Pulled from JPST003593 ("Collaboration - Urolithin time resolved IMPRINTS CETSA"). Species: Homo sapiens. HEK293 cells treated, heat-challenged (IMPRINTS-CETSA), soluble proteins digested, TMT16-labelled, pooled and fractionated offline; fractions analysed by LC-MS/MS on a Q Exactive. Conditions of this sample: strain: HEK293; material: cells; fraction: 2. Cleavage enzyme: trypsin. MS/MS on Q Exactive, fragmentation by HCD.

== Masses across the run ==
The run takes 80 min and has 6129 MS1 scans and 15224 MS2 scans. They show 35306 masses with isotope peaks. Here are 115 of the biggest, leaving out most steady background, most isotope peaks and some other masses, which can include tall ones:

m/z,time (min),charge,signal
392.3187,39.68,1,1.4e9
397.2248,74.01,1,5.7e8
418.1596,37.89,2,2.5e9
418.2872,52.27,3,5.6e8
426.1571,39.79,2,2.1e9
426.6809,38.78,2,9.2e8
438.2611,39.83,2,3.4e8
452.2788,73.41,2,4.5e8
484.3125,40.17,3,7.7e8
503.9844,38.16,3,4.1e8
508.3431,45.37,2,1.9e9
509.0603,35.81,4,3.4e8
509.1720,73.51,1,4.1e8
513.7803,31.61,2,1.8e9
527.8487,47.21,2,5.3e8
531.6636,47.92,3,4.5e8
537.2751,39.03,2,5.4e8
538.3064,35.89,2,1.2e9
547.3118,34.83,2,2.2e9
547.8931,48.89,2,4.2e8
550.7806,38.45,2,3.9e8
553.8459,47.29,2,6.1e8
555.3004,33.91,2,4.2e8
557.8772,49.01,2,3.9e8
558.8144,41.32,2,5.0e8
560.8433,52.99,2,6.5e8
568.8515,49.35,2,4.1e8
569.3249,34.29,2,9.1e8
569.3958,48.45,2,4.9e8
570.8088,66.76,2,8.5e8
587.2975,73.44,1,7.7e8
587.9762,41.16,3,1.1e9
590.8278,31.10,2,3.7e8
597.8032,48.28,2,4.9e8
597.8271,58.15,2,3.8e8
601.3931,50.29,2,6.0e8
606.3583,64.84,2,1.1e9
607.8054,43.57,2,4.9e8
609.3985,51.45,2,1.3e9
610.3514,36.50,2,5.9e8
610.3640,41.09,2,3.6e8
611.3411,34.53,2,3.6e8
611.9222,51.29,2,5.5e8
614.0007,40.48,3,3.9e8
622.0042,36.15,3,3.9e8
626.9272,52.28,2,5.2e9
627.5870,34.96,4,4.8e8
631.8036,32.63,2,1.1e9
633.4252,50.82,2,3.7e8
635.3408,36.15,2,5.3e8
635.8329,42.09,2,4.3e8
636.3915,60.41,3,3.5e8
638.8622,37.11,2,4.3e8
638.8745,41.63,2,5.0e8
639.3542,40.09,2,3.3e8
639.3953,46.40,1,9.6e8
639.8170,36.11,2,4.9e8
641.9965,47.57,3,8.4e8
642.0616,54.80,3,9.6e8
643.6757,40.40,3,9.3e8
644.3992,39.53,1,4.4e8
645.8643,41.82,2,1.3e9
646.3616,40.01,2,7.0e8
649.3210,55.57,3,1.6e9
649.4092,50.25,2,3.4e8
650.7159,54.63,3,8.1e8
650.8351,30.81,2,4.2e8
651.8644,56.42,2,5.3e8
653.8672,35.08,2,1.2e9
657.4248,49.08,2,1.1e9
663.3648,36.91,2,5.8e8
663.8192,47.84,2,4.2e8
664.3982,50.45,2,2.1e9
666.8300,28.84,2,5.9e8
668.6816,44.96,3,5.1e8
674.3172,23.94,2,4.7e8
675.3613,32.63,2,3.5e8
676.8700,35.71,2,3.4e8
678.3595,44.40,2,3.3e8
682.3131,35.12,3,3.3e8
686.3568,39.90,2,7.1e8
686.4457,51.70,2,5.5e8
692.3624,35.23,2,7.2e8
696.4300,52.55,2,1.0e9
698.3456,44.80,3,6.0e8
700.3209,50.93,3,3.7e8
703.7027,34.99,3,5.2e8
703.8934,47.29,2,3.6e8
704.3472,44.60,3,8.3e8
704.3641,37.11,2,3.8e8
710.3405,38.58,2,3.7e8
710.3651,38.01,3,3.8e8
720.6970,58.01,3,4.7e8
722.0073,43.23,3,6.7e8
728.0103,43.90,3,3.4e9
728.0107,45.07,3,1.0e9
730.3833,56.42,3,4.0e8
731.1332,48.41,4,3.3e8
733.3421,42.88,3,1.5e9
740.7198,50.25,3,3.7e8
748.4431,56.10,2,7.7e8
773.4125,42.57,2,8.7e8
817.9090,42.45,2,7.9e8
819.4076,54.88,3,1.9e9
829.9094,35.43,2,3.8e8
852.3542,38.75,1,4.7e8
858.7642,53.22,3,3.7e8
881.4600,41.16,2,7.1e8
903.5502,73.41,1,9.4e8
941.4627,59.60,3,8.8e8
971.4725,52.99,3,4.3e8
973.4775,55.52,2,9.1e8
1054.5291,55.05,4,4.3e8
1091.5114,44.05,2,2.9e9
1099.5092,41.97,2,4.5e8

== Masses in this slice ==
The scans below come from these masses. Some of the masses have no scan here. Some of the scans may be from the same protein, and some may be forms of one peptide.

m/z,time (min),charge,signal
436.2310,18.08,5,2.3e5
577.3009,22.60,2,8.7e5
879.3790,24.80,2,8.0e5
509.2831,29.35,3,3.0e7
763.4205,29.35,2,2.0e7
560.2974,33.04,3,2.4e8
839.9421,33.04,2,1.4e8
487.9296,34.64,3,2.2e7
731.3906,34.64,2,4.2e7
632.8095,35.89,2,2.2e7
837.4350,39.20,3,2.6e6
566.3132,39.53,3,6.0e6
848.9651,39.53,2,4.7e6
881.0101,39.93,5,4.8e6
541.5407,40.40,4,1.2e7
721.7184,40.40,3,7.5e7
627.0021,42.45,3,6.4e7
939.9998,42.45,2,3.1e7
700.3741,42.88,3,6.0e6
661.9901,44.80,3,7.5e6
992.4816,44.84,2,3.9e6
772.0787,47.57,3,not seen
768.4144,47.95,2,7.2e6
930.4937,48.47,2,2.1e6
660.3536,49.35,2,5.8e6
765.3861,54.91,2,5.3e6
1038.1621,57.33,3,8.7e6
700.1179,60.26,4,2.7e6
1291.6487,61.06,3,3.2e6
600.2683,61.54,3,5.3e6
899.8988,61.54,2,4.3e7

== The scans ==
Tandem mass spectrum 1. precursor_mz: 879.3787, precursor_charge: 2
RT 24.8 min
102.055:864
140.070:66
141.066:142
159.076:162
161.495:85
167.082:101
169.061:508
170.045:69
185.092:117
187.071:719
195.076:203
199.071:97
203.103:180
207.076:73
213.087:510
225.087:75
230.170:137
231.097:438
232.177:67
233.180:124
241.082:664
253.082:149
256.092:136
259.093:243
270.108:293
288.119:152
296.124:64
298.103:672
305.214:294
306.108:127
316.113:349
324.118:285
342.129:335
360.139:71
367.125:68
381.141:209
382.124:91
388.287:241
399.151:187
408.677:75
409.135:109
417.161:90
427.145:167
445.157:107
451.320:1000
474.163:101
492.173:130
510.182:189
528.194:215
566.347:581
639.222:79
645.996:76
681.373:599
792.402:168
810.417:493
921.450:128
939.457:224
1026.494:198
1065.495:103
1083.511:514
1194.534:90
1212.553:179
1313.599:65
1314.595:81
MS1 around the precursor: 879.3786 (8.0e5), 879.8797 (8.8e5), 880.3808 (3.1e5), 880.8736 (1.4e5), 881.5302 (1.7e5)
Proposed peptides:
1) EGEETEGSEEDDK[TMTpro]: very strong
Source protein: Nuclear autoantigenic sperm protein (NASP, P49321)
Peak identities: 451.320: y1, 566.347: y2, 681.373: y3, 810.417: y4, 939.457: y5, 1026.494: y6, 1083.511: y7, 1212.553: y8, 1313.599: y9, 187.071: b2, 316.113: b3, 445.157: b4, 792.402: y4-18, 921.450: y5-18, 1065.495: y7-18, 1194.534: y8-18, 169.061: b2-18, 298.103: b3-18, 427.145: b4-18, 528.194: b5-18, 102.055: a1, 159.076: a2, 288.119: a3, 417.161: a4, 203.103: internal-ET-28, 213.087: internal-ET-18, 231.097: internal-ET, 241.082: internal-EE-18, 259.093: internal-EE, 342.129: internal-EET-18, 360.139: internal-EET, 305.214: whole tag, 1314.595: y9 isotope

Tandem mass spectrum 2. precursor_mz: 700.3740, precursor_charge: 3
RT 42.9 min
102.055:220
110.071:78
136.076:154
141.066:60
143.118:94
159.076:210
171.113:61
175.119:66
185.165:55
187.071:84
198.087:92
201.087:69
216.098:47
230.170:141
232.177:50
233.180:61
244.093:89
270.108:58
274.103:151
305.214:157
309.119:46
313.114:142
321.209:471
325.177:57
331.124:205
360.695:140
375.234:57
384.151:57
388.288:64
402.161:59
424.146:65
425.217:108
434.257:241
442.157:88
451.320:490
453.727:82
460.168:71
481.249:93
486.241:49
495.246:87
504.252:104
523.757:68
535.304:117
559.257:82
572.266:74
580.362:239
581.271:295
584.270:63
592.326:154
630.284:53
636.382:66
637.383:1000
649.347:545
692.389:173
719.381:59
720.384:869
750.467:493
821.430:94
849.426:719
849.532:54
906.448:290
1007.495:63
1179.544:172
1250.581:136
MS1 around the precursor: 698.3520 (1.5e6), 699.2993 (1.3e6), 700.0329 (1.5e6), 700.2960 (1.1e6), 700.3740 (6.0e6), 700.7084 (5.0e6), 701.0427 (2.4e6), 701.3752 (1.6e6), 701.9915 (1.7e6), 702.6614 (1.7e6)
Proposed peptides:
1) [TMTpro]-ETGGAEGTGDAVLGEK[TMTpro]: very strong
Source protein: A-kinase anchor protein 1, mitochondrial (AKAP1, Q92667)
Peak identities: 451.320: y1, 580.362: y2, 637.383: y3, 750.467: y4, 849.532: y5, 434.257: b1, 535.304: b2, 592.326: b3, 649.347: b4, 720.384: b5, 849.426: b6, 906.448: b7, 1007.495: b8, 1179.544: b10, 1250.581: b11, 692.389: a5, 821.430: a6, 141.066: internal-TG-18, 143.118: internal-AV-28, 159.076: internal-TG, 171.113: internal-AV, 187.071: internal-EG, 198.087: internal-TGG-18, 201.087: internal-AE, 216.098: internal-TGG, 244.093: internal-GDA, 274.103: internal-TGD, 331.124: internal-GTGD, 102.055: imm(E), 305.214: whole tag

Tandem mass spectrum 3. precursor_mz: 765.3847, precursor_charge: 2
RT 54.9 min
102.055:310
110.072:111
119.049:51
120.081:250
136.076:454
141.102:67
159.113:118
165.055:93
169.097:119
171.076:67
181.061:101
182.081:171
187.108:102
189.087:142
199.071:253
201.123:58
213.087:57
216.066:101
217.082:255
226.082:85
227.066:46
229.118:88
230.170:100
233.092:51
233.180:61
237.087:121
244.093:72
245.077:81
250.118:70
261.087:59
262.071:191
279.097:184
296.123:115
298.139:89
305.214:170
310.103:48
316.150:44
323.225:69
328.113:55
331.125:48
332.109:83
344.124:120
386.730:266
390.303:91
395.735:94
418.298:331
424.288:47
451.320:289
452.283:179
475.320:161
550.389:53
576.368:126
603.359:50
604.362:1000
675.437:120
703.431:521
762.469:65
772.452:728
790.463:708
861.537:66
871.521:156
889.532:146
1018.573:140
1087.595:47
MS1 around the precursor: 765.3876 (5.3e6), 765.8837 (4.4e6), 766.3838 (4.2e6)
Proposed peptides:
1) [TMTpro]-LGEVSVESENY: very strong
Source protein: Nuclear autoantigenic sperm protein (NASP, P49321)
Peak identities: 182.081: y1, 296.123: y2, 418.298: b1, 475.320: b2, 604.362: b3, 703.431: b4, 790.463: b5, 889.532: b6, 1018.573: b7, 279.097: y2-17, 772.452: b5-18, 871.521: b6-18, 1087.595: b8-18, 390.303: a1, 576.368: a3, 675.437: a4, 762.469: a5, 861.537: a6, 159.113: internal-VS-28, 169.097: internal-VS-18, 187.108: internal-VS, 189.087: internal-ES-28, 199.071: internal-ES-18, 201.123: internal-EV-28, 217.082: internal-ES, 226.082: internal-EN-18, 229.118: internal-EV, 244.093: internal-EN, 298.139: internal-EVS-18, 316.150: internal-EVS, 331.125: internal-SEN, 102.055: imm(E), 136.076: imm(Y), 305.214: whole tag

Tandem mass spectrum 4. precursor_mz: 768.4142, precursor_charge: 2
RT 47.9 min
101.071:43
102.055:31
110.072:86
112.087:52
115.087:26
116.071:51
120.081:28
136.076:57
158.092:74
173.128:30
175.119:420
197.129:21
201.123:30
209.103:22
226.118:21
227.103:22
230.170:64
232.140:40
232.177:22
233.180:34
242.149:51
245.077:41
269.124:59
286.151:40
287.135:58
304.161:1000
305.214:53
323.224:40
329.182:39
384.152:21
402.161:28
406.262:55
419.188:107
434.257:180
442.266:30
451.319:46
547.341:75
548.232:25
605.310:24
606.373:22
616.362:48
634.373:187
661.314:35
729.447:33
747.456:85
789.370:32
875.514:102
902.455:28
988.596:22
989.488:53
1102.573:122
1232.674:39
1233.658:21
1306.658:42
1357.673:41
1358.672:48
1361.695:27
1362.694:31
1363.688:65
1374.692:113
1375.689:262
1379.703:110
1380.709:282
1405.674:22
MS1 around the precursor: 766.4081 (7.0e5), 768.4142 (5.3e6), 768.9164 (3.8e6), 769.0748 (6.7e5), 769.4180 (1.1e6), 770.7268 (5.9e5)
Proposed peptides:
1) [TMTpro]-ELSIQIEDER: very strong
Source protein: Cingulin (CGN, Q9P2M7)
Peak identities: 175.119: y1, 304.161: y2, 419.188: y3, 548.232: y4, 661.314: y5, 789.370: y6, 902.455: y7, 989.488: y8, 1102.573: y9, 434.257: b1, 547.341: b2, 634.373: b3, 747.456: b4, 875.514: b5, 988.596: b6, 1232.674: b8, 158.092: y1-17, 286.151: y2-18, 287.135: y2-17, 402.161: y3-17, 616.362: b3-18, 729.447: b4-18, 406.262: a1, 606.373: a3, 173.128: internal-LS-28, 201.123: internal-LS, 242.149: internal-IQ, 245.077: internal-ED, 329.182: internal-SIQ, 442.266: internal-LSIQ, 101.071: imm(Q), 102.055: imm(E), 112.087: imm(R-17), 305.214: whole tag

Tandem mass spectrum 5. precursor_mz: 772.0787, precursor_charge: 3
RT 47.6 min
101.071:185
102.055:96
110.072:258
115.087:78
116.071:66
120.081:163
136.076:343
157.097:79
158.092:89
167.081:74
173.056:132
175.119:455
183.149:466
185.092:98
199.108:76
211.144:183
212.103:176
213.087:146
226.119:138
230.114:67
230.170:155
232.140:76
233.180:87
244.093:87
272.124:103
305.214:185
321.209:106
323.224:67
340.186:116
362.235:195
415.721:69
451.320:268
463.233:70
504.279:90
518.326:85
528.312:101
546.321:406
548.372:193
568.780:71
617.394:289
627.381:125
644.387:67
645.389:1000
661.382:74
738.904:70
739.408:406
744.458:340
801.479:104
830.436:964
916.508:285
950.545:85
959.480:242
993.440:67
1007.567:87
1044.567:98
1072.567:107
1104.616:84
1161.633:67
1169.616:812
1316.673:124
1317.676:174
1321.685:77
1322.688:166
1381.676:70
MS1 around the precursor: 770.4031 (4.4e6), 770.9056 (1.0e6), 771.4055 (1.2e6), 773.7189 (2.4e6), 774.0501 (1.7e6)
Proposed peptides:
1) [TMTpro]-GPSVVGDQTPIEPQTSIER: very strong
Source protein: Nuclear autoantigenic sperm protein (NASP, P49321)
Peak identities: 175.119: y1, 504.279: y4, 830.436: y7, 415.721: y7^2+, 959.480: y8, 1072.567: y9, 1169.616: y10, 362.235: b1, 546.321: b3, 645.389: b4, 744.458: b5, 801.479: b6, 916.508: b7, 1044.567: b8, 158.092: y1-17, 528.312: b3-18, 627.381: b4-18, 518.326: a3, 617.394: a4, 157.097: internal-VG, 167.081: internal-PS-18, 173.056: internal-GD, 183.149: internal-PI-28, 185.092: internal-PS, 199.108: internal-TP, 211.144: internal-PI, 212.103: internal-QT-18, 226.119: internal-PQ, 230.114: internal-QT, 244.093: internal-DQ, 272.124: internal-VGD, 340.186: internal-PIE, 101.071: imm(Q), 102.055: imm(E), 305.214: whole tag

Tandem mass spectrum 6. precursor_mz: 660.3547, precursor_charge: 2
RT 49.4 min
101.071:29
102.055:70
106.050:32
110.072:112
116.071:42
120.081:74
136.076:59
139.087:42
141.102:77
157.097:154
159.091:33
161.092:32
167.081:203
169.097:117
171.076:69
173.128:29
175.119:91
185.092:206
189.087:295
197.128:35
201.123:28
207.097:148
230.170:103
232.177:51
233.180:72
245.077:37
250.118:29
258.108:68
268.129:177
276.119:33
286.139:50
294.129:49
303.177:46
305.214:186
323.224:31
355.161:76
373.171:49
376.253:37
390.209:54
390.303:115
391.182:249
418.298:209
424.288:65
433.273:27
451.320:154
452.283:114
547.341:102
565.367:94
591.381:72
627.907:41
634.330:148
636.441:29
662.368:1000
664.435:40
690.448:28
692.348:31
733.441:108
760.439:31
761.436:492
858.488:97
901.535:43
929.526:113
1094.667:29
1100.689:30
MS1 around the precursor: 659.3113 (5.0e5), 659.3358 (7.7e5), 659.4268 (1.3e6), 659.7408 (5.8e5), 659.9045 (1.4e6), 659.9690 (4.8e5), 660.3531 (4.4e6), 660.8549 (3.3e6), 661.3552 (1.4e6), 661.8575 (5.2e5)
Proposed peptides:
1) [TMTpro]-IEDVPAPSTS: very strong
Source protein: Nuclear autoantigenic sperm protein (NASP, P49321)
Peak identities: 106.050: y1, 207.097: y2, 294.129: y3, 391.182: y4, 418.298: b1, 547.341: b2, 662.368: b3, 761.436: b4, 858.488: b5, 929.526: b6, 189.087: y2-18, 276.119: y3-18, 373.171: y4-18, 390.303: a1, 733.441: a4, 901.535: a6, 141.102: internal-PA-28, 157.097: internal-PS-28, 167.081: internal-PS-18, 169.097: internal-PA, 185.092: internal-PS, 197.128: internal-VP, 245.077: internal-ED, 268.129: internal-PST-18, 286.139: internal-PST, 102.055: imm(E), 305.214: whole tag

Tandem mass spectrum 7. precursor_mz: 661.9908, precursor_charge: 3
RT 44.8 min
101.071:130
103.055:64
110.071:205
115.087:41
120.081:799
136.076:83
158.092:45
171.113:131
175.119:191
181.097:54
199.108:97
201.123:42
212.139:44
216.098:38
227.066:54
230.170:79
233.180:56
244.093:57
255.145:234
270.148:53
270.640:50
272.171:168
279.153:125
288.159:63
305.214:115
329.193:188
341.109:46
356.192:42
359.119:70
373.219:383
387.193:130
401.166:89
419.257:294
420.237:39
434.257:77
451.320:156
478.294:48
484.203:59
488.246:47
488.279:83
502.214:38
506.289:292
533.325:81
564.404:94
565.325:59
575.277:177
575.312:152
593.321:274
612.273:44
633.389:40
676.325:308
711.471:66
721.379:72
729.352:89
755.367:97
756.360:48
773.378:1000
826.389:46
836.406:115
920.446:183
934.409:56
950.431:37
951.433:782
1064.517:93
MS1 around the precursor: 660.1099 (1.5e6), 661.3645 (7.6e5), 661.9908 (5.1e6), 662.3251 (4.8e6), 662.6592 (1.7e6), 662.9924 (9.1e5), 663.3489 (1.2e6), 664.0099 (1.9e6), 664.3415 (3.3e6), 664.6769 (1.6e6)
Proposed peptides:
1) [TMTpro]-NSSQDDLFPTSDTPR: very strong
Source protein: RNA polymerase II-associated protein 3 (RPAP3, Q9H6T3)
Peak identities: 175.119: y1, 272.171: y2, 373.219: y3, 488.246: y4, 575.277: y5, 676.325: y6, 773.378: y7, 387.193: y7^2+, 920.446: y8, 419.257: b1, 506.289: b2, 593.321: b3, 721.379: b4, 836.406: b5, 951.433: b6, 1064.517: b7, 158.092: y1-17, 255.145: y2-17, 356.192: y3-17, 755.367: y7-18, 488.279: b2-18, 575.312: b3-18, 934.409: b6-17, 478.294: a2, 565.325: a3, 171.113: internal-PT-28, 181.097: internal-PT-18, 199.108: internal-PT, 216.098: internal-SQ, 244.093: internal-QD, 359.119: internal-QDD, 401.166: internal-PTSD, 502.214: internal-PTSDT, 101.071: imm(Q), 120.081: imm(F), 305.214: whole tag

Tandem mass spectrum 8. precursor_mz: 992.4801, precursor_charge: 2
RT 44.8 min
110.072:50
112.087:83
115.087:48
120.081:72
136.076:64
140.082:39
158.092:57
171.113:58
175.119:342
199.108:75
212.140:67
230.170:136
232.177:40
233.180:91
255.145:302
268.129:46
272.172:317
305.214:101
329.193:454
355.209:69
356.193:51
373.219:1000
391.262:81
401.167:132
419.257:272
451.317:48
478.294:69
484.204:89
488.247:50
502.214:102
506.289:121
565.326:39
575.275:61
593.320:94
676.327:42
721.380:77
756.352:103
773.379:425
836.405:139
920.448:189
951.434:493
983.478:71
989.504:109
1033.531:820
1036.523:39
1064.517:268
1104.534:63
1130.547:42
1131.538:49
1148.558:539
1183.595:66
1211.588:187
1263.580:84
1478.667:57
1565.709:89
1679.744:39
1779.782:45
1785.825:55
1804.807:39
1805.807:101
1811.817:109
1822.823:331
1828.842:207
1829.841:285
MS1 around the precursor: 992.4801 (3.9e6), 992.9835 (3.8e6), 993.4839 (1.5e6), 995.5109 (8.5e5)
Same neutral mass as scan 7, at another charge and at about the same time. The peaks in common include scan 7's y1, y2, y3, y4, y5, y6, y7 and y8.
Proposed peptides:
1) [TMTpro]-NSSQDDLFPTSDTPR: very strong
Source protein: RNA polymerase II-associated protein 3 (RPAP3, Q9H6T3)
Peak identities: 175.119: y1, 272.172: y2, 373.219: y3, 488.247: y4, 575.275: y5, 676.327: y6, 773.379: y7, 920.448: y8, 1033.531: y9, 1148.558: y10, 1263.580: y11, 1478.667: y13, 1565.709: y14, 419.257: b1, 506.289: b2, 593.320: b3, 721.380: b4, 836.405: b5, 951.434: b6, 1064.517: b7, 1211.588: b8, 158.092: y1-17, 255.145: y2-17, 355.209: y3-18, 356.193: y3-17, 756.352: y7-17, 1130.547: y10-18, 1131.538: y10-17, 391.262: a1, 478.294: a2, 565.326: a3, 1036.523: a7, 1183.595: a8, 983.478: p-18^2+, 171.113: internal-PT-28, 199.108: internal-PT, 401.167: internal-PTSD, 502.214: internal-PTSDT, 112.087: imm(R-17), 120.081: imm(F), 305.214: whole tag

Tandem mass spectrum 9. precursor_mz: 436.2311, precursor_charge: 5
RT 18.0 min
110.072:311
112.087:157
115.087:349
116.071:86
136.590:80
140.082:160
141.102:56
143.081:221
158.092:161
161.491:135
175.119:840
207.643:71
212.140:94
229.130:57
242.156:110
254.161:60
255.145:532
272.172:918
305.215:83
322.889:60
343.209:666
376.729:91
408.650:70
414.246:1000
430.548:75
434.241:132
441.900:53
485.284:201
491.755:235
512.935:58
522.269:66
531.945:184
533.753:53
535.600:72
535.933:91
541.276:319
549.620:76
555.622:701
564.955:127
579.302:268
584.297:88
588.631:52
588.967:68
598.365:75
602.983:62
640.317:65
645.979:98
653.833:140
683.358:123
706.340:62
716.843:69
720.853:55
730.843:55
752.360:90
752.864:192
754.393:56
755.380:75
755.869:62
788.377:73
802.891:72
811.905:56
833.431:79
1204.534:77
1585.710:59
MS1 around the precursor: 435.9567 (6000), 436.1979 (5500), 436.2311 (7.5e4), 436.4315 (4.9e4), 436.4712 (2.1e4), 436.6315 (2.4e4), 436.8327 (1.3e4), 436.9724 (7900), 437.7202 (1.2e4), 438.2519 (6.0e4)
Proposed peptides:
1) [TMTpro]-RPGHDDGQRPSGGAAAAPR: very strong
Source protein: Tumor suppressor ARF (CDKN2A, Q8N726)
Peak identities: 175.119: y1, 272.172: y2, 136.590: y2^2+, 343.209: y3, 414.246: y4, 485.284: y5, 376.729: b4^2+, 434.241: b5^2+, 491.755: b6^2+, 584.297: b8^2+, 441.900: b9^3+, 754.393: b11^2+, 522.269: b12^3+, 541.276: b13^3+, 564.955: b14^3+, 588.631: b15^3+, 158.092: y1-17, 254.161: y2-18, 255.145: y2-17, 598.365: b3-17, 653.833: b9-17^2+, 802.891: b13-17^2+, 115.087: internal-AA-28, 143.081: internal-AA, 110.072: imm(H), 112.087: imm(R-17), 305.215: whole tag, 588.967: b15^3+ isotope

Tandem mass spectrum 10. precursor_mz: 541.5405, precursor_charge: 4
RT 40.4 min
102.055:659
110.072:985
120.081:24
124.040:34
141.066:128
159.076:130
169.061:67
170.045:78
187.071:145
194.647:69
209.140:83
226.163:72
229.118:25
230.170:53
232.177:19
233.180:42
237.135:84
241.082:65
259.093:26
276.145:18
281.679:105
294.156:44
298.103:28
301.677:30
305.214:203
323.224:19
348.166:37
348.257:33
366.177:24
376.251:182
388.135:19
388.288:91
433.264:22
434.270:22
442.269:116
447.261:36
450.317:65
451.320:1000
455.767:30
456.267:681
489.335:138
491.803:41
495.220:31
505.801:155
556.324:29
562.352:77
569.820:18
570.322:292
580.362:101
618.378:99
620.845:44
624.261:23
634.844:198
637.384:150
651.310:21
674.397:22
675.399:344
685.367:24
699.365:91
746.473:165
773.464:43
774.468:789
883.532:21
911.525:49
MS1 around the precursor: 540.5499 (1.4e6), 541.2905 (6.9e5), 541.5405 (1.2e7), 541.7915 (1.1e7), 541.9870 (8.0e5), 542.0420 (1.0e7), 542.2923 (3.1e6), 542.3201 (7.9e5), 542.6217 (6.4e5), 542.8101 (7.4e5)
Proposed peptides:
1) [TMTpro]-ALEGVHVEEEEGEK[TMTpro]: very strong
Source protein: Nuclear autoantigenic sperm protein (NASP, P49321)
Peak identities: 451.320: y1, 226.163: y1^2+, 580.362: y2, 637.384: y3, 376.251: b1, 489.335: b2, 618.378: b3, 675.399: b4, 774.468: b5, 911.525: b6, 456.267: b6^2+, 505.801: b7^2+, 570.322: b8^2+, 634.844: b9^2+, 699.365: b10^2+, 562.352: y2-18, 281.679: y2-18^2+, 447.261: b6-18^2+, 348.257: a1, 746.473: a5, 883.532: a6, 159.076: internal-EG-28, 169.061: internal-EG-18, 187.071: internal-EG, 209.140: internal-VH-28, 229.118: internal-VE, 237.135: internal-VH, 241.082: internal-EE-18, 259.093: internal-EE, 294.156: internal-GVH, 348.166: internal-HVE-18, 366.177: internal-HVE, 388.135: internal-EEE, 495.220: internal-HVEE, 102.055: imm(E), 110.072: imm(H), 305.214: whole tag

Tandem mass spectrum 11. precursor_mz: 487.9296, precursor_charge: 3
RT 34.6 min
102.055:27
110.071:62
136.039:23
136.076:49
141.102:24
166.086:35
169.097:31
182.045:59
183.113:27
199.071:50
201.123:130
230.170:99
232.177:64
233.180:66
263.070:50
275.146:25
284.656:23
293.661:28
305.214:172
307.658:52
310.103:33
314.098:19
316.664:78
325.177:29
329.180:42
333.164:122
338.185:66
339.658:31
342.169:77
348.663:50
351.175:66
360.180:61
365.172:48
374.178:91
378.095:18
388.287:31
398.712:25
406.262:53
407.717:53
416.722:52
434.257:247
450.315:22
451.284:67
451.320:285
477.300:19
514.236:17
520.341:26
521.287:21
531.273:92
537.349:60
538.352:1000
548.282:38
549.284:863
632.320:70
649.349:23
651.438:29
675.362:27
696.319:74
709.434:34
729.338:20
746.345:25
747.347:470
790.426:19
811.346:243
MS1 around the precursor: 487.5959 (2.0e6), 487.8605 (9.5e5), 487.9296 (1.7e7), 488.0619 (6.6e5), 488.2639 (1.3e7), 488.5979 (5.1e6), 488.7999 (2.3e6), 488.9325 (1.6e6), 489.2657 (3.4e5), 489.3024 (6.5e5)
Proposed peptides:
1) [TMTpro]-EDM[Oxidation]DISK[TMTpro]: very strong
Source protein: Nuclear autoantigenic sperm protein (NASP, P49321)
Peak identities: 451.320: y1, 538.352: y2, 651.438: y3, 434.257: b1, 549.284: b2, 696.319: b3, 811.346: b4, 520.341: y2-18, 531.273: b2-18, 632.320: b3-64, 747.347: b4-64, 406.262: a1, 521.287: a2, 183.113: internal-IS-18, 201.123: internal-IS, 263.070: internal-DM[Oxidation], 378.095: internal-DM[Oxidation]D, 102.055: imm(E), 305.214: whole tag

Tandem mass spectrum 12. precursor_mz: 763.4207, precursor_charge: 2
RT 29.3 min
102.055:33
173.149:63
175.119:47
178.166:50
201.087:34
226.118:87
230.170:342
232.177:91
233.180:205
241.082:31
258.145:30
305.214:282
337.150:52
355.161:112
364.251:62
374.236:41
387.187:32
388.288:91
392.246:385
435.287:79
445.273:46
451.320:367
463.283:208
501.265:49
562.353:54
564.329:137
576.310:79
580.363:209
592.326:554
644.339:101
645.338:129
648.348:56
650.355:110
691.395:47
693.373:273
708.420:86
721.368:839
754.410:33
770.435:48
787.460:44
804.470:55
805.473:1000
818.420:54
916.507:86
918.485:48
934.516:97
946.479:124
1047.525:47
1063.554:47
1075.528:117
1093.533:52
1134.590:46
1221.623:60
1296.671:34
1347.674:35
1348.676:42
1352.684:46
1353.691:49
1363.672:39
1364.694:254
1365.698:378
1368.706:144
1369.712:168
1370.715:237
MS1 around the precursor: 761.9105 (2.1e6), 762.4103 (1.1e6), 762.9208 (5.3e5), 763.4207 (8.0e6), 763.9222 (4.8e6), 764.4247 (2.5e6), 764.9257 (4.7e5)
Proposed peptides:
1) [TMTpro]-SAEEPQEK[TMTpro]: very strong
Source protein: Nuclear autoantigenic sperm protein (NASP, P49321)
Peak identities: 451.320: y1, 580.363: y2, 708.420: y3, 805.473: y4, 934.516: y5, 1063.554: y6, 1134.590: y7, 392.246: b1, 463.283: b2, 592.326: b3, 721.368: b4, 818.420: b5, 946.479: b6, 1075.528: b7, 562.353: y2-18, 691.395: y3-17, 787.460: y4-18, 916.507: y5-18, 445.273: b2-18, 364.251: a1, 435.287: a2, 564.329: a3, 693.373: a4, 918.485: a6, 1047.525: a7, 754.410: p-18^2+, 201.087: internal-AE, 226.118: internal-PQ, 337.150: internal-EPQ-18, 355.161: internal-EPQ, 102.055: imm(E), 305.214: whole tag

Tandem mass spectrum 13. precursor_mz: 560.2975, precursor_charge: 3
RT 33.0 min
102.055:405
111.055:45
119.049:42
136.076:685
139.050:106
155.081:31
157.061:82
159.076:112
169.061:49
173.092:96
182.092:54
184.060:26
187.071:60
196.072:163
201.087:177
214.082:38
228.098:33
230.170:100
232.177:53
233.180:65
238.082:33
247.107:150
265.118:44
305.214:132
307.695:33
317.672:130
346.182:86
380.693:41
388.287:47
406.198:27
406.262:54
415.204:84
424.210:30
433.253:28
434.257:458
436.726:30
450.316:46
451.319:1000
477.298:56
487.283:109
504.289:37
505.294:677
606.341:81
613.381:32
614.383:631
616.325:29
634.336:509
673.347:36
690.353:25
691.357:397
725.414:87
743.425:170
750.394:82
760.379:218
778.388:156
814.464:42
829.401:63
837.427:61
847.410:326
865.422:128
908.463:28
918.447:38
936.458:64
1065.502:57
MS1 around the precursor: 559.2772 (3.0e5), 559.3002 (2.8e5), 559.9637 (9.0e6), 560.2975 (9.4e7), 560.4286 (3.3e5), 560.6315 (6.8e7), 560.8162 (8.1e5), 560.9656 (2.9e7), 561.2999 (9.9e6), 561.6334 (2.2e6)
Proposed peptides:
1) [TMTpro]-EAEGSSAEYK[TMTpro]: very strong
Source protein: Nuclear autoantigenic sperm protein (NASP, P49321)
Peak identities: 451.319: y1, 614.383: y2, 307.695: y2^2+, 743.425: y3, 814.464: y4, 434.257: b1, 505.294: b2, 634.336: b3, 691.357: b4, 778.388: b5, 865.422: b6, 936.458: b7, 1065.502: b8, 725.414: y3-18, 487.283: b2-18, 616.325: b3-18, 673.347: b4-18, 760.379: b5-18, 847.410: b6-18, 918.447: b7-18, 406.262: a1, 477.298: a2, 606.341: a3, 750.394: a5, 837.427: a6, 908.463: a7, 159.076: internal-SA, 169.061: internal-EG-18, 173.092: internal-AE-28, 187.071: internal-EG, 201.087: internal-AE, 102.055: imm(E), 136.076: imm(Y), 305.214: whole tag

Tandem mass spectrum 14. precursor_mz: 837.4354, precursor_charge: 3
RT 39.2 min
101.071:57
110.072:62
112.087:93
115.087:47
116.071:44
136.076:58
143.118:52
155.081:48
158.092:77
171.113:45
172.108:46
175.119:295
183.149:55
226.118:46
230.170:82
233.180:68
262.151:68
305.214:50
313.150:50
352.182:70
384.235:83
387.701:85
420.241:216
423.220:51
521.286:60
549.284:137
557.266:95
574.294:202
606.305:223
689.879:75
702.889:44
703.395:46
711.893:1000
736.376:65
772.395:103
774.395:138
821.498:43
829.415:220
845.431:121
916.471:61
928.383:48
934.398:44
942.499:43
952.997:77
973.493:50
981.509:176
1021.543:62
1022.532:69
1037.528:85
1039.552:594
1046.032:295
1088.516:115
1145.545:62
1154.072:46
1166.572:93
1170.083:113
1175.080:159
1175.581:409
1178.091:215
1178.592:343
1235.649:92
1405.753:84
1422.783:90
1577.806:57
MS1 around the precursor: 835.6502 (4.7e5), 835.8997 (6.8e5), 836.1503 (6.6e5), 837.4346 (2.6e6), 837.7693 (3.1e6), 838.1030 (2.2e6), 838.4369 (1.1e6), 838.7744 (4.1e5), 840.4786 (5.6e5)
Proposed peptides:
1) [TMTpro]-DEGPAAAGDGLGRPLGPTPSQSR: very strong
Source protein: Solute carrier family 12 member 2 (SLC12A2, P55011)
Peak identities: 175.119: y1, 262.151: y2, 574.294: y5, 772.395: y7, 829.415: y8, 942.499: y9, 1039.552: y10, 1422.783: y14, 711.893: y14^2+, 952.997: y20^2+, 981.509: y21^2+, 1046.032: y22^2+, 420.241: b1, 549.284: b2, 606.305: b3, 774.395: b5, 845.431: b6, 916.471: b7, 973.493: b8, 1088.516: b9, 1145.545: b10, 736.376: b13^2+, 158.092: y1-17, 557.266: y5-17, 1021.543: y10-18, 1022.532: y10-17, 1235.649: y12-17, 1405.753: y14-17, 702.889: y14-18^2+, 1577.806: y16-17, 521.286: a2, 143.118: internal-GL-28, 155.081: internal-GP, 171.113: internal-GL, 226.118: internal-GPA, 313.150: internal-PSQ, 384.235: internal-GLGR, 101.071: imm(Q), 112.087: imm(R-17), 305.214: whole tag, 703.395: y14-18^2+ isotope

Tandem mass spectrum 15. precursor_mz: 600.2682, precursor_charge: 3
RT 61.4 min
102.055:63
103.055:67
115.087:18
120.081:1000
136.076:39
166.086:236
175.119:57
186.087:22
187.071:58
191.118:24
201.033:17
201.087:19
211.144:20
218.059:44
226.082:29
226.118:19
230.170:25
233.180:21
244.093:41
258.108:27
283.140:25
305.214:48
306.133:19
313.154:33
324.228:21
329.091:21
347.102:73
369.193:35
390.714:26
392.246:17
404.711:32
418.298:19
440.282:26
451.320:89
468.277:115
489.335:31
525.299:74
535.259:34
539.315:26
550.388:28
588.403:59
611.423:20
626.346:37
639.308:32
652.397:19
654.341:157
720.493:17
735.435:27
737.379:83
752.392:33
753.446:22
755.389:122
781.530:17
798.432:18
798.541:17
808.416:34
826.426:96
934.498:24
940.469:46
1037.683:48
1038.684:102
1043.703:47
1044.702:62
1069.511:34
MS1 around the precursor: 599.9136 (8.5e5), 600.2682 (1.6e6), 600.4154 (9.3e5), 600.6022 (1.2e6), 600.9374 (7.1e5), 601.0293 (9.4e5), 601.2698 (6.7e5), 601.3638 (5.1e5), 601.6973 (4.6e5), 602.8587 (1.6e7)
Proposed peptides:
1) [TMTpro]-YGETANEC[Carbamidomethyl]GEAFF: very strong
Source protein: Nuclear autoantigenic sperm protein (NASP, P49321)
Peak identities: 166.086: y1, 313.154: y2, 468.277: b1, 525.299: b2, 654.341: b3, 755.389: b4, 826.426: b5, 940.469: b6, 1069.511: b7, 737.379: b4-18, 808.416: b5-18, 440.282: a1, 626.346: a3, 798.432: a5, 186.087: internal-AN, 187.071: internal-GE, 201.087: internal-EA, 218.059: internal-C[Carbamidomethyl]G, 226.082: internal-NE-18, 244.093: internal-NE, 258.108: internal-GEA, 329.091: internal-EC[Carbamidomethyl]G-18, 347.102: internal-EC[Carbamidomethyl]G, 102.055: imm(E), 120.081: imm(F), 136.076: imm(Y), 305.214: whole tag

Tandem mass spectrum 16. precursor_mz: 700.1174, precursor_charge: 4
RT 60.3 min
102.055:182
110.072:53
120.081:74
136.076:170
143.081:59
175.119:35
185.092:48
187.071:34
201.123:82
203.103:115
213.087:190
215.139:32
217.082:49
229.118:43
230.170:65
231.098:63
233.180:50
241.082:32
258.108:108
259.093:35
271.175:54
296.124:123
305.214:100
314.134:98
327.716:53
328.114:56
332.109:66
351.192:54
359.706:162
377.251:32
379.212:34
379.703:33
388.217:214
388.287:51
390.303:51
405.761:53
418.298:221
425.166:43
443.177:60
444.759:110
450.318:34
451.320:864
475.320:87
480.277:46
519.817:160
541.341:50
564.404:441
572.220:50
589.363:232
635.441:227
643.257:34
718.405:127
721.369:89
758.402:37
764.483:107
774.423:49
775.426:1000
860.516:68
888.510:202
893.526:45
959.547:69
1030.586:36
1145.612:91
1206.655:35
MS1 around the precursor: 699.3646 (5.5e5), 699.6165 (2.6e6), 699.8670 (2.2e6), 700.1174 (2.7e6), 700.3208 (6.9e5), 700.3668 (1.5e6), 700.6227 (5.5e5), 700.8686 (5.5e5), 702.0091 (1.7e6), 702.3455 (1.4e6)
Proposed peptides:
1) [TMTpro]-IGNEGLAADLTDDPDTEEALK[TMTpro] selected as M+2: very strong
Source protein: Striatin-3 (STRN3, Q13033)
Peak identities: 451.320: y1, 564.404: y2, 635.441: y3, 764.483: y4, 893.526: y5, 1206.655: y8, 418.298: b1, 475.320: b2, 589.363: b3, 718.405: b4, 775.426: b5, 888.510: b6, 959.547: b7, 1030.586: b8, 1145.612: b9, 758.402: b5-17, 390.303: a1, 860.516: a6, 143.081: internal-AA, 185.092: internal-DP-28, 187.071: internal-EG, 201.123: internal-DL-28, 203.103: internal-TE-28, 213.087: internal-DP, 215.139: internal-LT, 217.082: internal-TD, 229.118: internal-DL, 231.098: internal-TE, 241.082: internal-EE-18, 258.108: internal-AAD, 259.093: internal-EE, 296.124: internal-PDT-18, 314.134: internal-PDT, 328.114: internal-DDP, 332.109: internal-TDD, 443.177: internal-PDTE, 572.220: internal-PDTEE, 643.257: internal-PDTEEA, 102.055: imm(E), 305.214: whole tag

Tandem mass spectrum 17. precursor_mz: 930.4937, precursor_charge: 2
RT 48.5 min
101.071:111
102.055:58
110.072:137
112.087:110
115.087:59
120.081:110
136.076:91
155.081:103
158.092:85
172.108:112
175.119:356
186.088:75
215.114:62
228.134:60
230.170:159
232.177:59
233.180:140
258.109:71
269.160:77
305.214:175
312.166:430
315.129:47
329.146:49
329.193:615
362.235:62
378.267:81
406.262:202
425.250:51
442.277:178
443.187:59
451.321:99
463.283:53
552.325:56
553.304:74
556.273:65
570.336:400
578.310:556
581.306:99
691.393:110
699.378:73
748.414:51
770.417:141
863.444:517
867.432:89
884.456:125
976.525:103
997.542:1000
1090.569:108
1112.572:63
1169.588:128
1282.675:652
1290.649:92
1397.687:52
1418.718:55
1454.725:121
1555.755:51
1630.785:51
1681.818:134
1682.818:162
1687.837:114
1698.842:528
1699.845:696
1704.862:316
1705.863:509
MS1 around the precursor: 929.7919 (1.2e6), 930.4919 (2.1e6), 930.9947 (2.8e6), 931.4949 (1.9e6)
Proposed peptides:
1) [TMTpro]-TGDLGDINAEQLPGR: very strong
Source protein: Phospholipase A-2-activating protein (PLAA, Q9Y263)
Peak identities: 175.119: y1, 329.193: y3, 442.277: y4, 570.336: y5, 699.378: y6, 770.417: y7, 884.456: y8, 997.542: y9, 1112.572: y10, 1169.588: y11, 1282.675: y12, 1454.725: y14, 406.262: b1, 463.283: b2, 578.310: b3, 691.393: b4, 748.414: b5, 863.444: b6, 976.525: b7, 1090.569: b8, 1290.649: b10, 1418.718: b11, 158.092: y1-17, 215.114: y2-17, 312.166: y3-17, 425.250: y4-17, 553.304: y5-17, 867.432: y8-17, 378.267: a1, 155.081: internal-PG, 186.088: internal-NA, 228.134: internal-IN, 258.109: internal-EQ, 315.129: internal-NAE, 329.146: internal-AEQ, 443.187: internal-NAEQ, 101.071: imm(Q), 102.055: imm(E), 112.087: imm(R-17), 305.214: whole tag

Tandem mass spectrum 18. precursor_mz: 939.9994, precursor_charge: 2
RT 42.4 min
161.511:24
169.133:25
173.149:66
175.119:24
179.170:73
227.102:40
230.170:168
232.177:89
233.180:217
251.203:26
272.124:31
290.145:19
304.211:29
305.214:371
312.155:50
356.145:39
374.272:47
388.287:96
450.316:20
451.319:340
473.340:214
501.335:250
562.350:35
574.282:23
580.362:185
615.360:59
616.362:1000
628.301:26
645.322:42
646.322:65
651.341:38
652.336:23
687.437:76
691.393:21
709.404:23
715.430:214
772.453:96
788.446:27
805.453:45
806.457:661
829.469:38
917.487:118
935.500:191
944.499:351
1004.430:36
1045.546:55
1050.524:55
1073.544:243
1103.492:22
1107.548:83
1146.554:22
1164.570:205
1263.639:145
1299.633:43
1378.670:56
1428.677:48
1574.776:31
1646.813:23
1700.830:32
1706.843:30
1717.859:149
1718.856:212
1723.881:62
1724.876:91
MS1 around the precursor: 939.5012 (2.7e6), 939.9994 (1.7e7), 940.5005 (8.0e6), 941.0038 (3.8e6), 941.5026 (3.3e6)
Proposed peptides:
1) [TMTpro]-PVDVGGDEPEEK[TMTpro]: very strong
Source protein: Nuclear autoantigenic sperm protein (NASP, P49321)
Peak identities: 451.319: y1, 580.362: y2, 709.404: y3, 806.457: y4, 935.500: y5, 1050.524: y6, 1107.548: y7, 1164.570: y8, 1263.639: y9, 1378.670: y10, 501.335: b2, 616.362: b3, 715.430: b4, 772.453: b5, 829.469: b6, 944.499: b7, 1073.544: b8, 1299.633: b10, 1428.677: b11, 562.350: y2-18, 691.393: y3-18, 788.446: y4-18, 917.487: y5-18, 1146.554: y8-18, 374.272: a1, 473.340: a2, 687.437: a4, 1045.546: a8, 227.102: internal-EP, 272.124: internal-DVG, 356.145: internal-EPE, 305.214: whole tag

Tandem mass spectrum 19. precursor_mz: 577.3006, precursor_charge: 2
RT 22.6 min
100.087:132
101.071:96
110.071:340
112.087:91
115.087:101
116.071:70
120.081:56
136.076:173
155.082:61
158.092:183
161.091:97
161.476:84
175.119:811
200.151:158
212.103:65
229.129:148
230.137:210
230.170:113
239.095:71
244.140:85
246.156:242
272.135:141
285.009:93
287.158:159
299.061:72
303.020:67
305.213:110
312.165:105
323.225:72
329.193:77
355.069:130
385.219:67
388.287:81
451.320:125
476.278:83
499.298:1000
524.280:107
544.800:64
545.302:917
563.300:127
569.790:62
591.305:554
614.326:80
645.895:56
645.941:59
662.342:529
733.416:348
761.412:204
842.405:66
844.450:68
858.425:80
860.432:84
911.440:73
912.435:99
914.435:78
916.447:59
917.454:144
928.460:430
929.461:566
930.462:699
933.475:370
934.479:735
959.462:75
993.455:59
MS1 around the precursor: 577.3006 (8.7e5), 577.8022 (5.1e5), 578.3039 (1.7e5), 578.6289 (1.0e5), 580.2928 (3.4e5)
Proposed peptides:
1) [TMTpro]-GNDAVM[Oxidation]AR: very strong
Source protein: Cytoplasmic aconitate hydratase (ACO1, P21399)
Peak identities: 175.119: y1, 246.156: y2, 563.300: y5, 476.278: b2, 591.305: b3, 662.342: b4, 761.412: b5, 158.092: y1-17, 229.129: y2-17, 329.193: y3-64, 499.298: y5-64, 614.326: y6-64, 844.450: b6-64, 733.416: a5, 545.302: p-64^2+, 112.087: imm(R-17), 305.213: whole tag

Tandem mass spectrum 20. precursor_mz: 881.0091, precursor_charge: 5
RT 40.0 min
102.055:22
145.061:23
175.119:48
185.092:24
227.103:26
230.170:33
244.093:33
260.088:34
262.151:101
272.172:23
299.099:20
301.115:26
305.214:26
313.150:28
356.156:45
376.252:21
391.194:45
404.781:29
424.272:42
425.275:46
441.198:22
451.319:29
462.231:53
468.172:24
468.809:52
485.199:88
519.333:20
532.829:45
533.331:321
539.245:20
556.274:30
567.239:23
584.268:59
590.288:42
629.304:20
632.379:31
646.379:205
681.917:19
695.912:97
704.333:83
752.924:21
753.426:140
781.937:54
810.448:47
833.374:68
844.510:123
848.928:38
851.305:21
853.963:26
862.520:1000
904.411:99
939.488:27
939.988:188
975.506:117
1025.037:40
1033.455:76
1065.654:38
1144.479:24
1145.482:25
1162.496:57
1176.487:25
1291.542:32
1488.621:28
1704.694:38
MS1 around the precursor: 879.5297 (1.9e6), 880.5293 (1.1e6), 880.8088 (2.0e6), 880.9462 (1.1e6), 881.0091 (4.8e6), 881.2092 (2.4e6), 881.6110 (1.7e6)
Proposed peptides:
1) [TMTpro]-AK[TMTpro]QEPEVN[Deamidated]GGSGDAVPSGNEVSENM[Oxidation]EEEAENQAESR selected as M+1: strong
Source protein: Nuclear autoantigenic sperm protein (NASP, P49321)
Peak identities: 175.119: y1, 262.151: y2, 391.194: y3, 462.231: y4, 590.288: y5, 704.333: y6, 833.374: y7, 904.411: y8, 1033.455: y9, 1162.496: y10, 1291.542: y11, 1176.487: y21^2+, 376.252: b1, 404.781: b2^2+, 468.809: b3^2+, 1065.654: b4, 533.331: b4^2+, 646.379: b6^2+, 695.912: b7^2+, 753.426: b8^2+, 781.937: b9^2+, 810.448: b10^2+, 853.963: b11^2+, 939.988: b13^2+, 975.506: b14^2+, 1025.037: b15^2+, 1144.479: y10-18, 1488.621: y13-64, 1704.694: y15-64, 145.061: internal-GS, 185.092: internal-PS, 227.103: internal-EP, 244.093: internal-NE, 260.088: internal-SGD, 301.115: internal-GNE, 356.156: internal-PSGN, 441.198: internal-PEVN[Deamidated], 485.199: internal-PSGNE, 584.268: internal-PSGNEV, 102.055: imm(E), 305.214: whole tag, 1145.482: y10-18 isotope

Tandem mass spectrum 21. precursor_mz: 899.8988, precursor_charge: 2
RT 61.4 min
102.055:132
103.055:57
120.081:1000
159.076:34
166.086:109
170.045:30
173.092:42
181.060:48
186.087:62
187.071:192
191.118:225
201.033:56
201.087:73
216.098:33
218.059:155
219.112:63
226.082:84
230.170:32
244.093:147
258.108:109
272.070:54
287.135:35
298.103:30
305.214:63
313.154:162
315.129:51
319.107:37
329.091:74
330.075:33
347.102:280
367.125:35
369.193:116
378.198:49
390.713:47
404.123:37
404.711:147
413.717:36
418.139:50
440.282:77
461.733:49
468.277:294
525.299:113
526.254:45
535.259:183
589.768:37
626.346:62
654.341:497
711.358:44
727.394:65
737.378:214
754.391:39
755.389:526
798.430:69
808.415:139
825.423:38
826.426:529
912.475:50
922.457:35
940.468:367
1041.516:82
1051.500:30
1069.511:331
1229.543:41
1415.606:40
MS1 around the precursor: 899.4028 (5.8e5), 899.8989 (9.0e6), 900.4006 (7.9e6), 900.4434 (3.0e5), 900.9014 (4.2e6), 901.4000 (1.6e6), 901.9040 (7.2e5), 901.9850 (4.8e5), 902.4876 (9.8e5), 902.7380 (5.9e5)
The same neutral mass as scan 15, in a different charge state and at about the same time. Recurring here: scan 15's b2, b3, b4, b5, b6, b7, y1 and y2.
Proposed peptides:
1) [TMTpro]-YGETANEC[Carbamidomethyl]GEAFF: very strong
Source protein: Nuclear autoantigenic sperm protein (NASP, P49321)
Peak identities: 166.086: y1, 313.154: y2, 468.277: b1, 525.299: b2, 654.341: b3, 755.389: b4, 826.426: b5, 940.468: b6, 1069.511: b7, 1229.543: b8, 1415.606: b10, 737.378: b4-18, 808.415: b5-18, 922.457: b6-18, 1051.500: b7-18, 440.282: a1, 626.346: a3, 727.394: a4, 798.430: a5, 912.475: a6, 1041.516: a7, 159.076: internal-GE-28, 173.092: internal-TA, 186.087: internal-AN, 187.071: internal-GE, 191.118: internal-AF-28, 201.087: internal-EA, 216.098: internal-NE-28, 218.059: internal-C[Carbamidomethyl]G, 219.112: internal-AF, 226.082: internal-NE-18, 244.093: internal-NE, 258.108: internal-GEA, 287.135: internal-TAN, 315.129: internal-ANE, 329.091: internal-EC[Carbamidomethyl]G-18, 347.102: internal-EC[Carbamidomethyl]G, 404.123: internal-NEC[Carbamidomethyl], 418.139: internal-C[Carbamidomethyl]GEA, 102.055: imm(E), 120.081: imm(F), 305.214: whole tag

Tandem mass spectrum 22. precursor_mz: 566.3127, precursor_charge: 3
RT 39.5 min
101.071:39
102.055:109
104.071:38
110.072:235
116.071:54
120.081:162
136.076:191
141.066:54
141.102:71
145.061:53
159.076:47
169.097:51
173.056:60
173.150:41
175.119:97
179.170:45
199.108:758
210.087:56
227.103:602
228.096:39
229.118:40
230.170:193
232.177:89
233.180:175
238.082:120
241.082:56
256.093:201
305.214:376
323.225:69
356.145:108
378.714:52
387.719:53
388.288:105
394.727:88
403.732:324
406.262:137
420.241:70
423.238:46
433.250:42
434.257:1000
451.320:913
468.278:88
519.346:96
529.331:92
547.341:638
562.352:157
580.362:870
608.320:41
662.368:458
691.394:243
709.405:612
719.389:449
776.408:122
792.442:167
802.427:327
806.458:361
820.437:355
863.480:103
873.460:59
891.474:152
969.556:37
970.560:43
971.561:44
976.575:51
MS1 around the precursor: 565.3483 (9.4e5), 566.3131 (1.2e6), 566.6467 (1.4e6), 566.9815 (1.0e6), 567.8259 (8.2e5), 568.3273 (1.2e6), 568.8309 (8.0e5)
Proposed peptides:
1) [TMTpro]-ELN[Deamidated]GTAPEEK[TMTpro]: very strong
Source protein: Phospholipase A-2-activating protein (PLAA, Q9Y263)
Peak identities: 451.320: y1, 580.362: y2, 709.405: y3, 806.458: y4, 403.732: y4^2+, 434.257: b1, 547.341: b2, 662.368: b3, 719.389: b4, 820.437: b5, 891.474: b6, 562.352: y2-18, 691.394: y3-18, 394.727: y4-18^2+, 529.331: b2-18, 802.427: b5-18, 873.460: b6-18, 406.262: a1, 519.346: a2, 792.442: a5, 863.480: a6, 141.066: internal-GT-18, 141.102: internal-AP-28, 145.061: internal-N[Deamidated]G-28, 159.076: internal-GT, 169.097: internal-AP, 173.056: internal-N[Deamidated]G, 199.108: internal-PE-28, 227.103: internal-PE, 229.118: internal-LN[Deamidated], 356.145: internal-PEE, 102.055: imm(E), 305.214: whole tag

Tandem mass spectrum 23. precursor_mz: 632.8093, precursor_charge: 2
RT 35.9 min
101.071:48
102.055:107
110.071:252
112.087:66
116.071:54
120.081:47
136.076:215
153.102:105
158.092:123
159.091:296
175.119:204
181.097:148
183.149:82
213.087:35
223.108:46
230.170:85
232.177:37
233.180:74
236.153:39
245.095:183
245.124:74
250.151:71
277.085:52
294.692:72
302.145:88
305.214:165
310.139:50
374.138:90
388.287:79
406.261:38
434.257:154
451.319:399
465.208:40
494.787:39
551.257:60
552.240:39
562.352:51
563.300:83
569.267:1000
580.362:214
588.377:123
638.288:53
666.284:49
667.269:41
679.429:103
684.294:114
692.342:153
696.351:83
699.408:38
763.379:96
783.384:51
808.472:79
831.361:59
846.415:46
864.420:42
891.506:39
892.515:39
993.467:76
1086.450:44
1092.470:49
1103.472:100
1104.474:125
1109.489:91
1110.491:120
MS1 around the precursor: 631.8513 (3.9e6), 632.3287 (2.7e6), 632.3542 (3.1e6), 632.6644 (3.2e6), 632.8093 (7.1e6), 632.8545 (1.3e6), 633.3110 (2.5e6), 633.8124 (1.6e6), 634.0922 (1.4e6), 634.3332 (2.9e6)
Proposed peptides:
1) [TMTpro]-EFN[Deamidated]SYGSR: very strong
Source protein: Cytoplasmic aconitate hydratase (ACO1, P21399)
Peak identities: 175.119: y1, 569.267: y5, 684.294: y6, 831.361: y7, 434.257: b1, 696.351: b3, 783.384: b4, 158.092: y1-17, 245.124: y2-17, 302.145: y3-17, 465.208: y4-17, 551.257: y5-18, 552.240: y5-17, 666.284: y6-18, 667.269: y6-17, 406.261: a1, 102.055: imm(E), 112.087: imm(R-17), 120.081: imm(F), 136.076: imm(Y), 305.214: whole tag

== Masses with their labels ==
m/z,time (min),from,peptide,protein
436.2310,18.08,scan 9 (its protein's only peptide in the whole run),[TMTpro]-RPGHDDGQRPSGGAAAAPR,CDKN2A (rests on one peptide)
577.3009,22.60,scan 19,[TMTpro]-GNDAVM[Oxidation]AR,ACO1
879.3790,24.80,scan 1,EGEETEGSEEDDK[TMTpro],NASP
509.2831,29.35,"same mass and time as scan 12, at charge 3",[TMTpro]-SAEEPQEK[TMTpro],NASP
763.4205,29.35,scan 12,[TMTpro]-SAEEPQEK[TMTpro],NASP
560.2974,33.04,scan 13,[TMTpro]-EAEGSSAEYK[TMTpro],NASP
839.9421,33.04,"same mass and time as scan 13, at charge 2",[TMTpro]-EAEGSSAEYK[TMTpro],NASP
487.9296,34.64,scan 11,[TMTpro]-EDM[Oxidation]DISK[TMTpro],NASP
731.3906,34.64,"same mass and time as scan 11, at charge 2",[TMTpro]-EDM[Oxidation]DISK[TMTpro],NASP
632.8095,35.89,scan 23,[TMTpro]-EFN[Deamidated]SYGSR,ACO1
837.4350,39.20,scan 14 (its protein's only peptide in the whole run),[TMTpro]-DEGPAAAGDGLGRPLGPTPSQSR,SLC12A2 (rests on one peptide)
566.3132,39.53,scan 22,[TMTpro]-ELN[Deamidated]GTAPEEK[TMTpro],PLAA
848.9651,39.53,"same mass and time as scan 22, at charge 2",[TMTpro]-ELN[Deamidated]GTAPEEK[TMTpro],PLAA
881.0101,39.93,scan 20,[TMTpro]-AK[TMTpro]QEPEVN[Deamidated]GGSGDAVPSGNEVSENM[Oxidation]EEEAENQAESR selected as M+1,NASP
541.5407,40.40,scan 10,[TMTpro]-ALEGVHVEEEEGEK[TMTpro],NASP
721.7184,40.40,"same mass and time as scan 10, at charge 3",[TMTpro]-ALEGVHVEEEEGEK[TMTpro],NASP
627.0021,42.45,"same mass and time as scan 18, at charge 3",[TMTpro]-PVDVGGDEPEEK[TMTpro],NASP
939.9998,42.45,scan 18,[TMTpro]-PVDVGGDEPEEK[TMTpro],NASP
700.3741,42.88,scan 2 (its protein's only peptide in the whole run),[TMTpro]-ETGGAEGTGDAVLGEK[TMTpro],AKAP1 (rests on one peptide)
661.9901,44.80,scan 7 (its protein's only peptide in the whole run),[TMTpro]-NSSQDDLFPTSDTPR,RPAP3 (rests on one peptide)
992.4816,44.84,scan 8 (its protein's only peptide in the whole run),[TMTpro]-NSSQDDLFPTSDTPR,RPAP3 (rests on one peptide)
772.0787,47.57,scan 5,[TMTpro]-GPSVVGDQTPIEPQTSIER,NASP
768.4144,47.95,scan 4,[TMTpro]-ELSIQIEDER,CGN
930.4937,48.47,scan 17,[TMTpro]-TGDLGDINAEQLPGR,PLAA
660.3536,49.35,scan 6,[TMTpro]-IEDVPAPSTS,NASP
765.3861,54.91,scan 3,[TMTpro]-LGEVSVESENY,NASP
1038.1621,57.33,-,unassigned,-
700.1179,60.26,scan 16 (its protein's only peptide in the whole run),[TMTpro]-IGNEGLAADLTDDPDTEEALK[TMTpro] selected as M+2,STRN3 (rests on one peptide)
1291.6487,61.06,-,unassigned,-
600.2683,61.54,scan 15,[TMTpro]-YGETANEC[Carbamidomethyl]GEAFF,NASP
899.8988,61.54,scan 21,[TMTpro]-YGETANEC[Carbamidomethyl]GEAFF,NASP

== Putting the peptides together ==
- Scans 1, 3, 5, 6, 10, 11, 12, 13, 15, 18, 20 and 21: 11 peptides of Nuclear autoantigenic sperm protein (NASP, P49321). These scans cover residues 21-30, 77-89, 109-122, 184-198, 306-317, 382-400, 473-485, 548-558, 627-636 and 735-770 of its 788 residues.
- Scans 17 and 22: 2 peptides of Phospholipase A-2-activating protein (PLAA, Q9Y263). These scans cover residues 326-340 and 557-566 of its 795 residues.
- Scans 19 and 23: 2 peptides of Cytoplasmic aconitate hydratase (ACO1, P21399). These scans cover residues 705-712 and 714-721 of its 889 residues.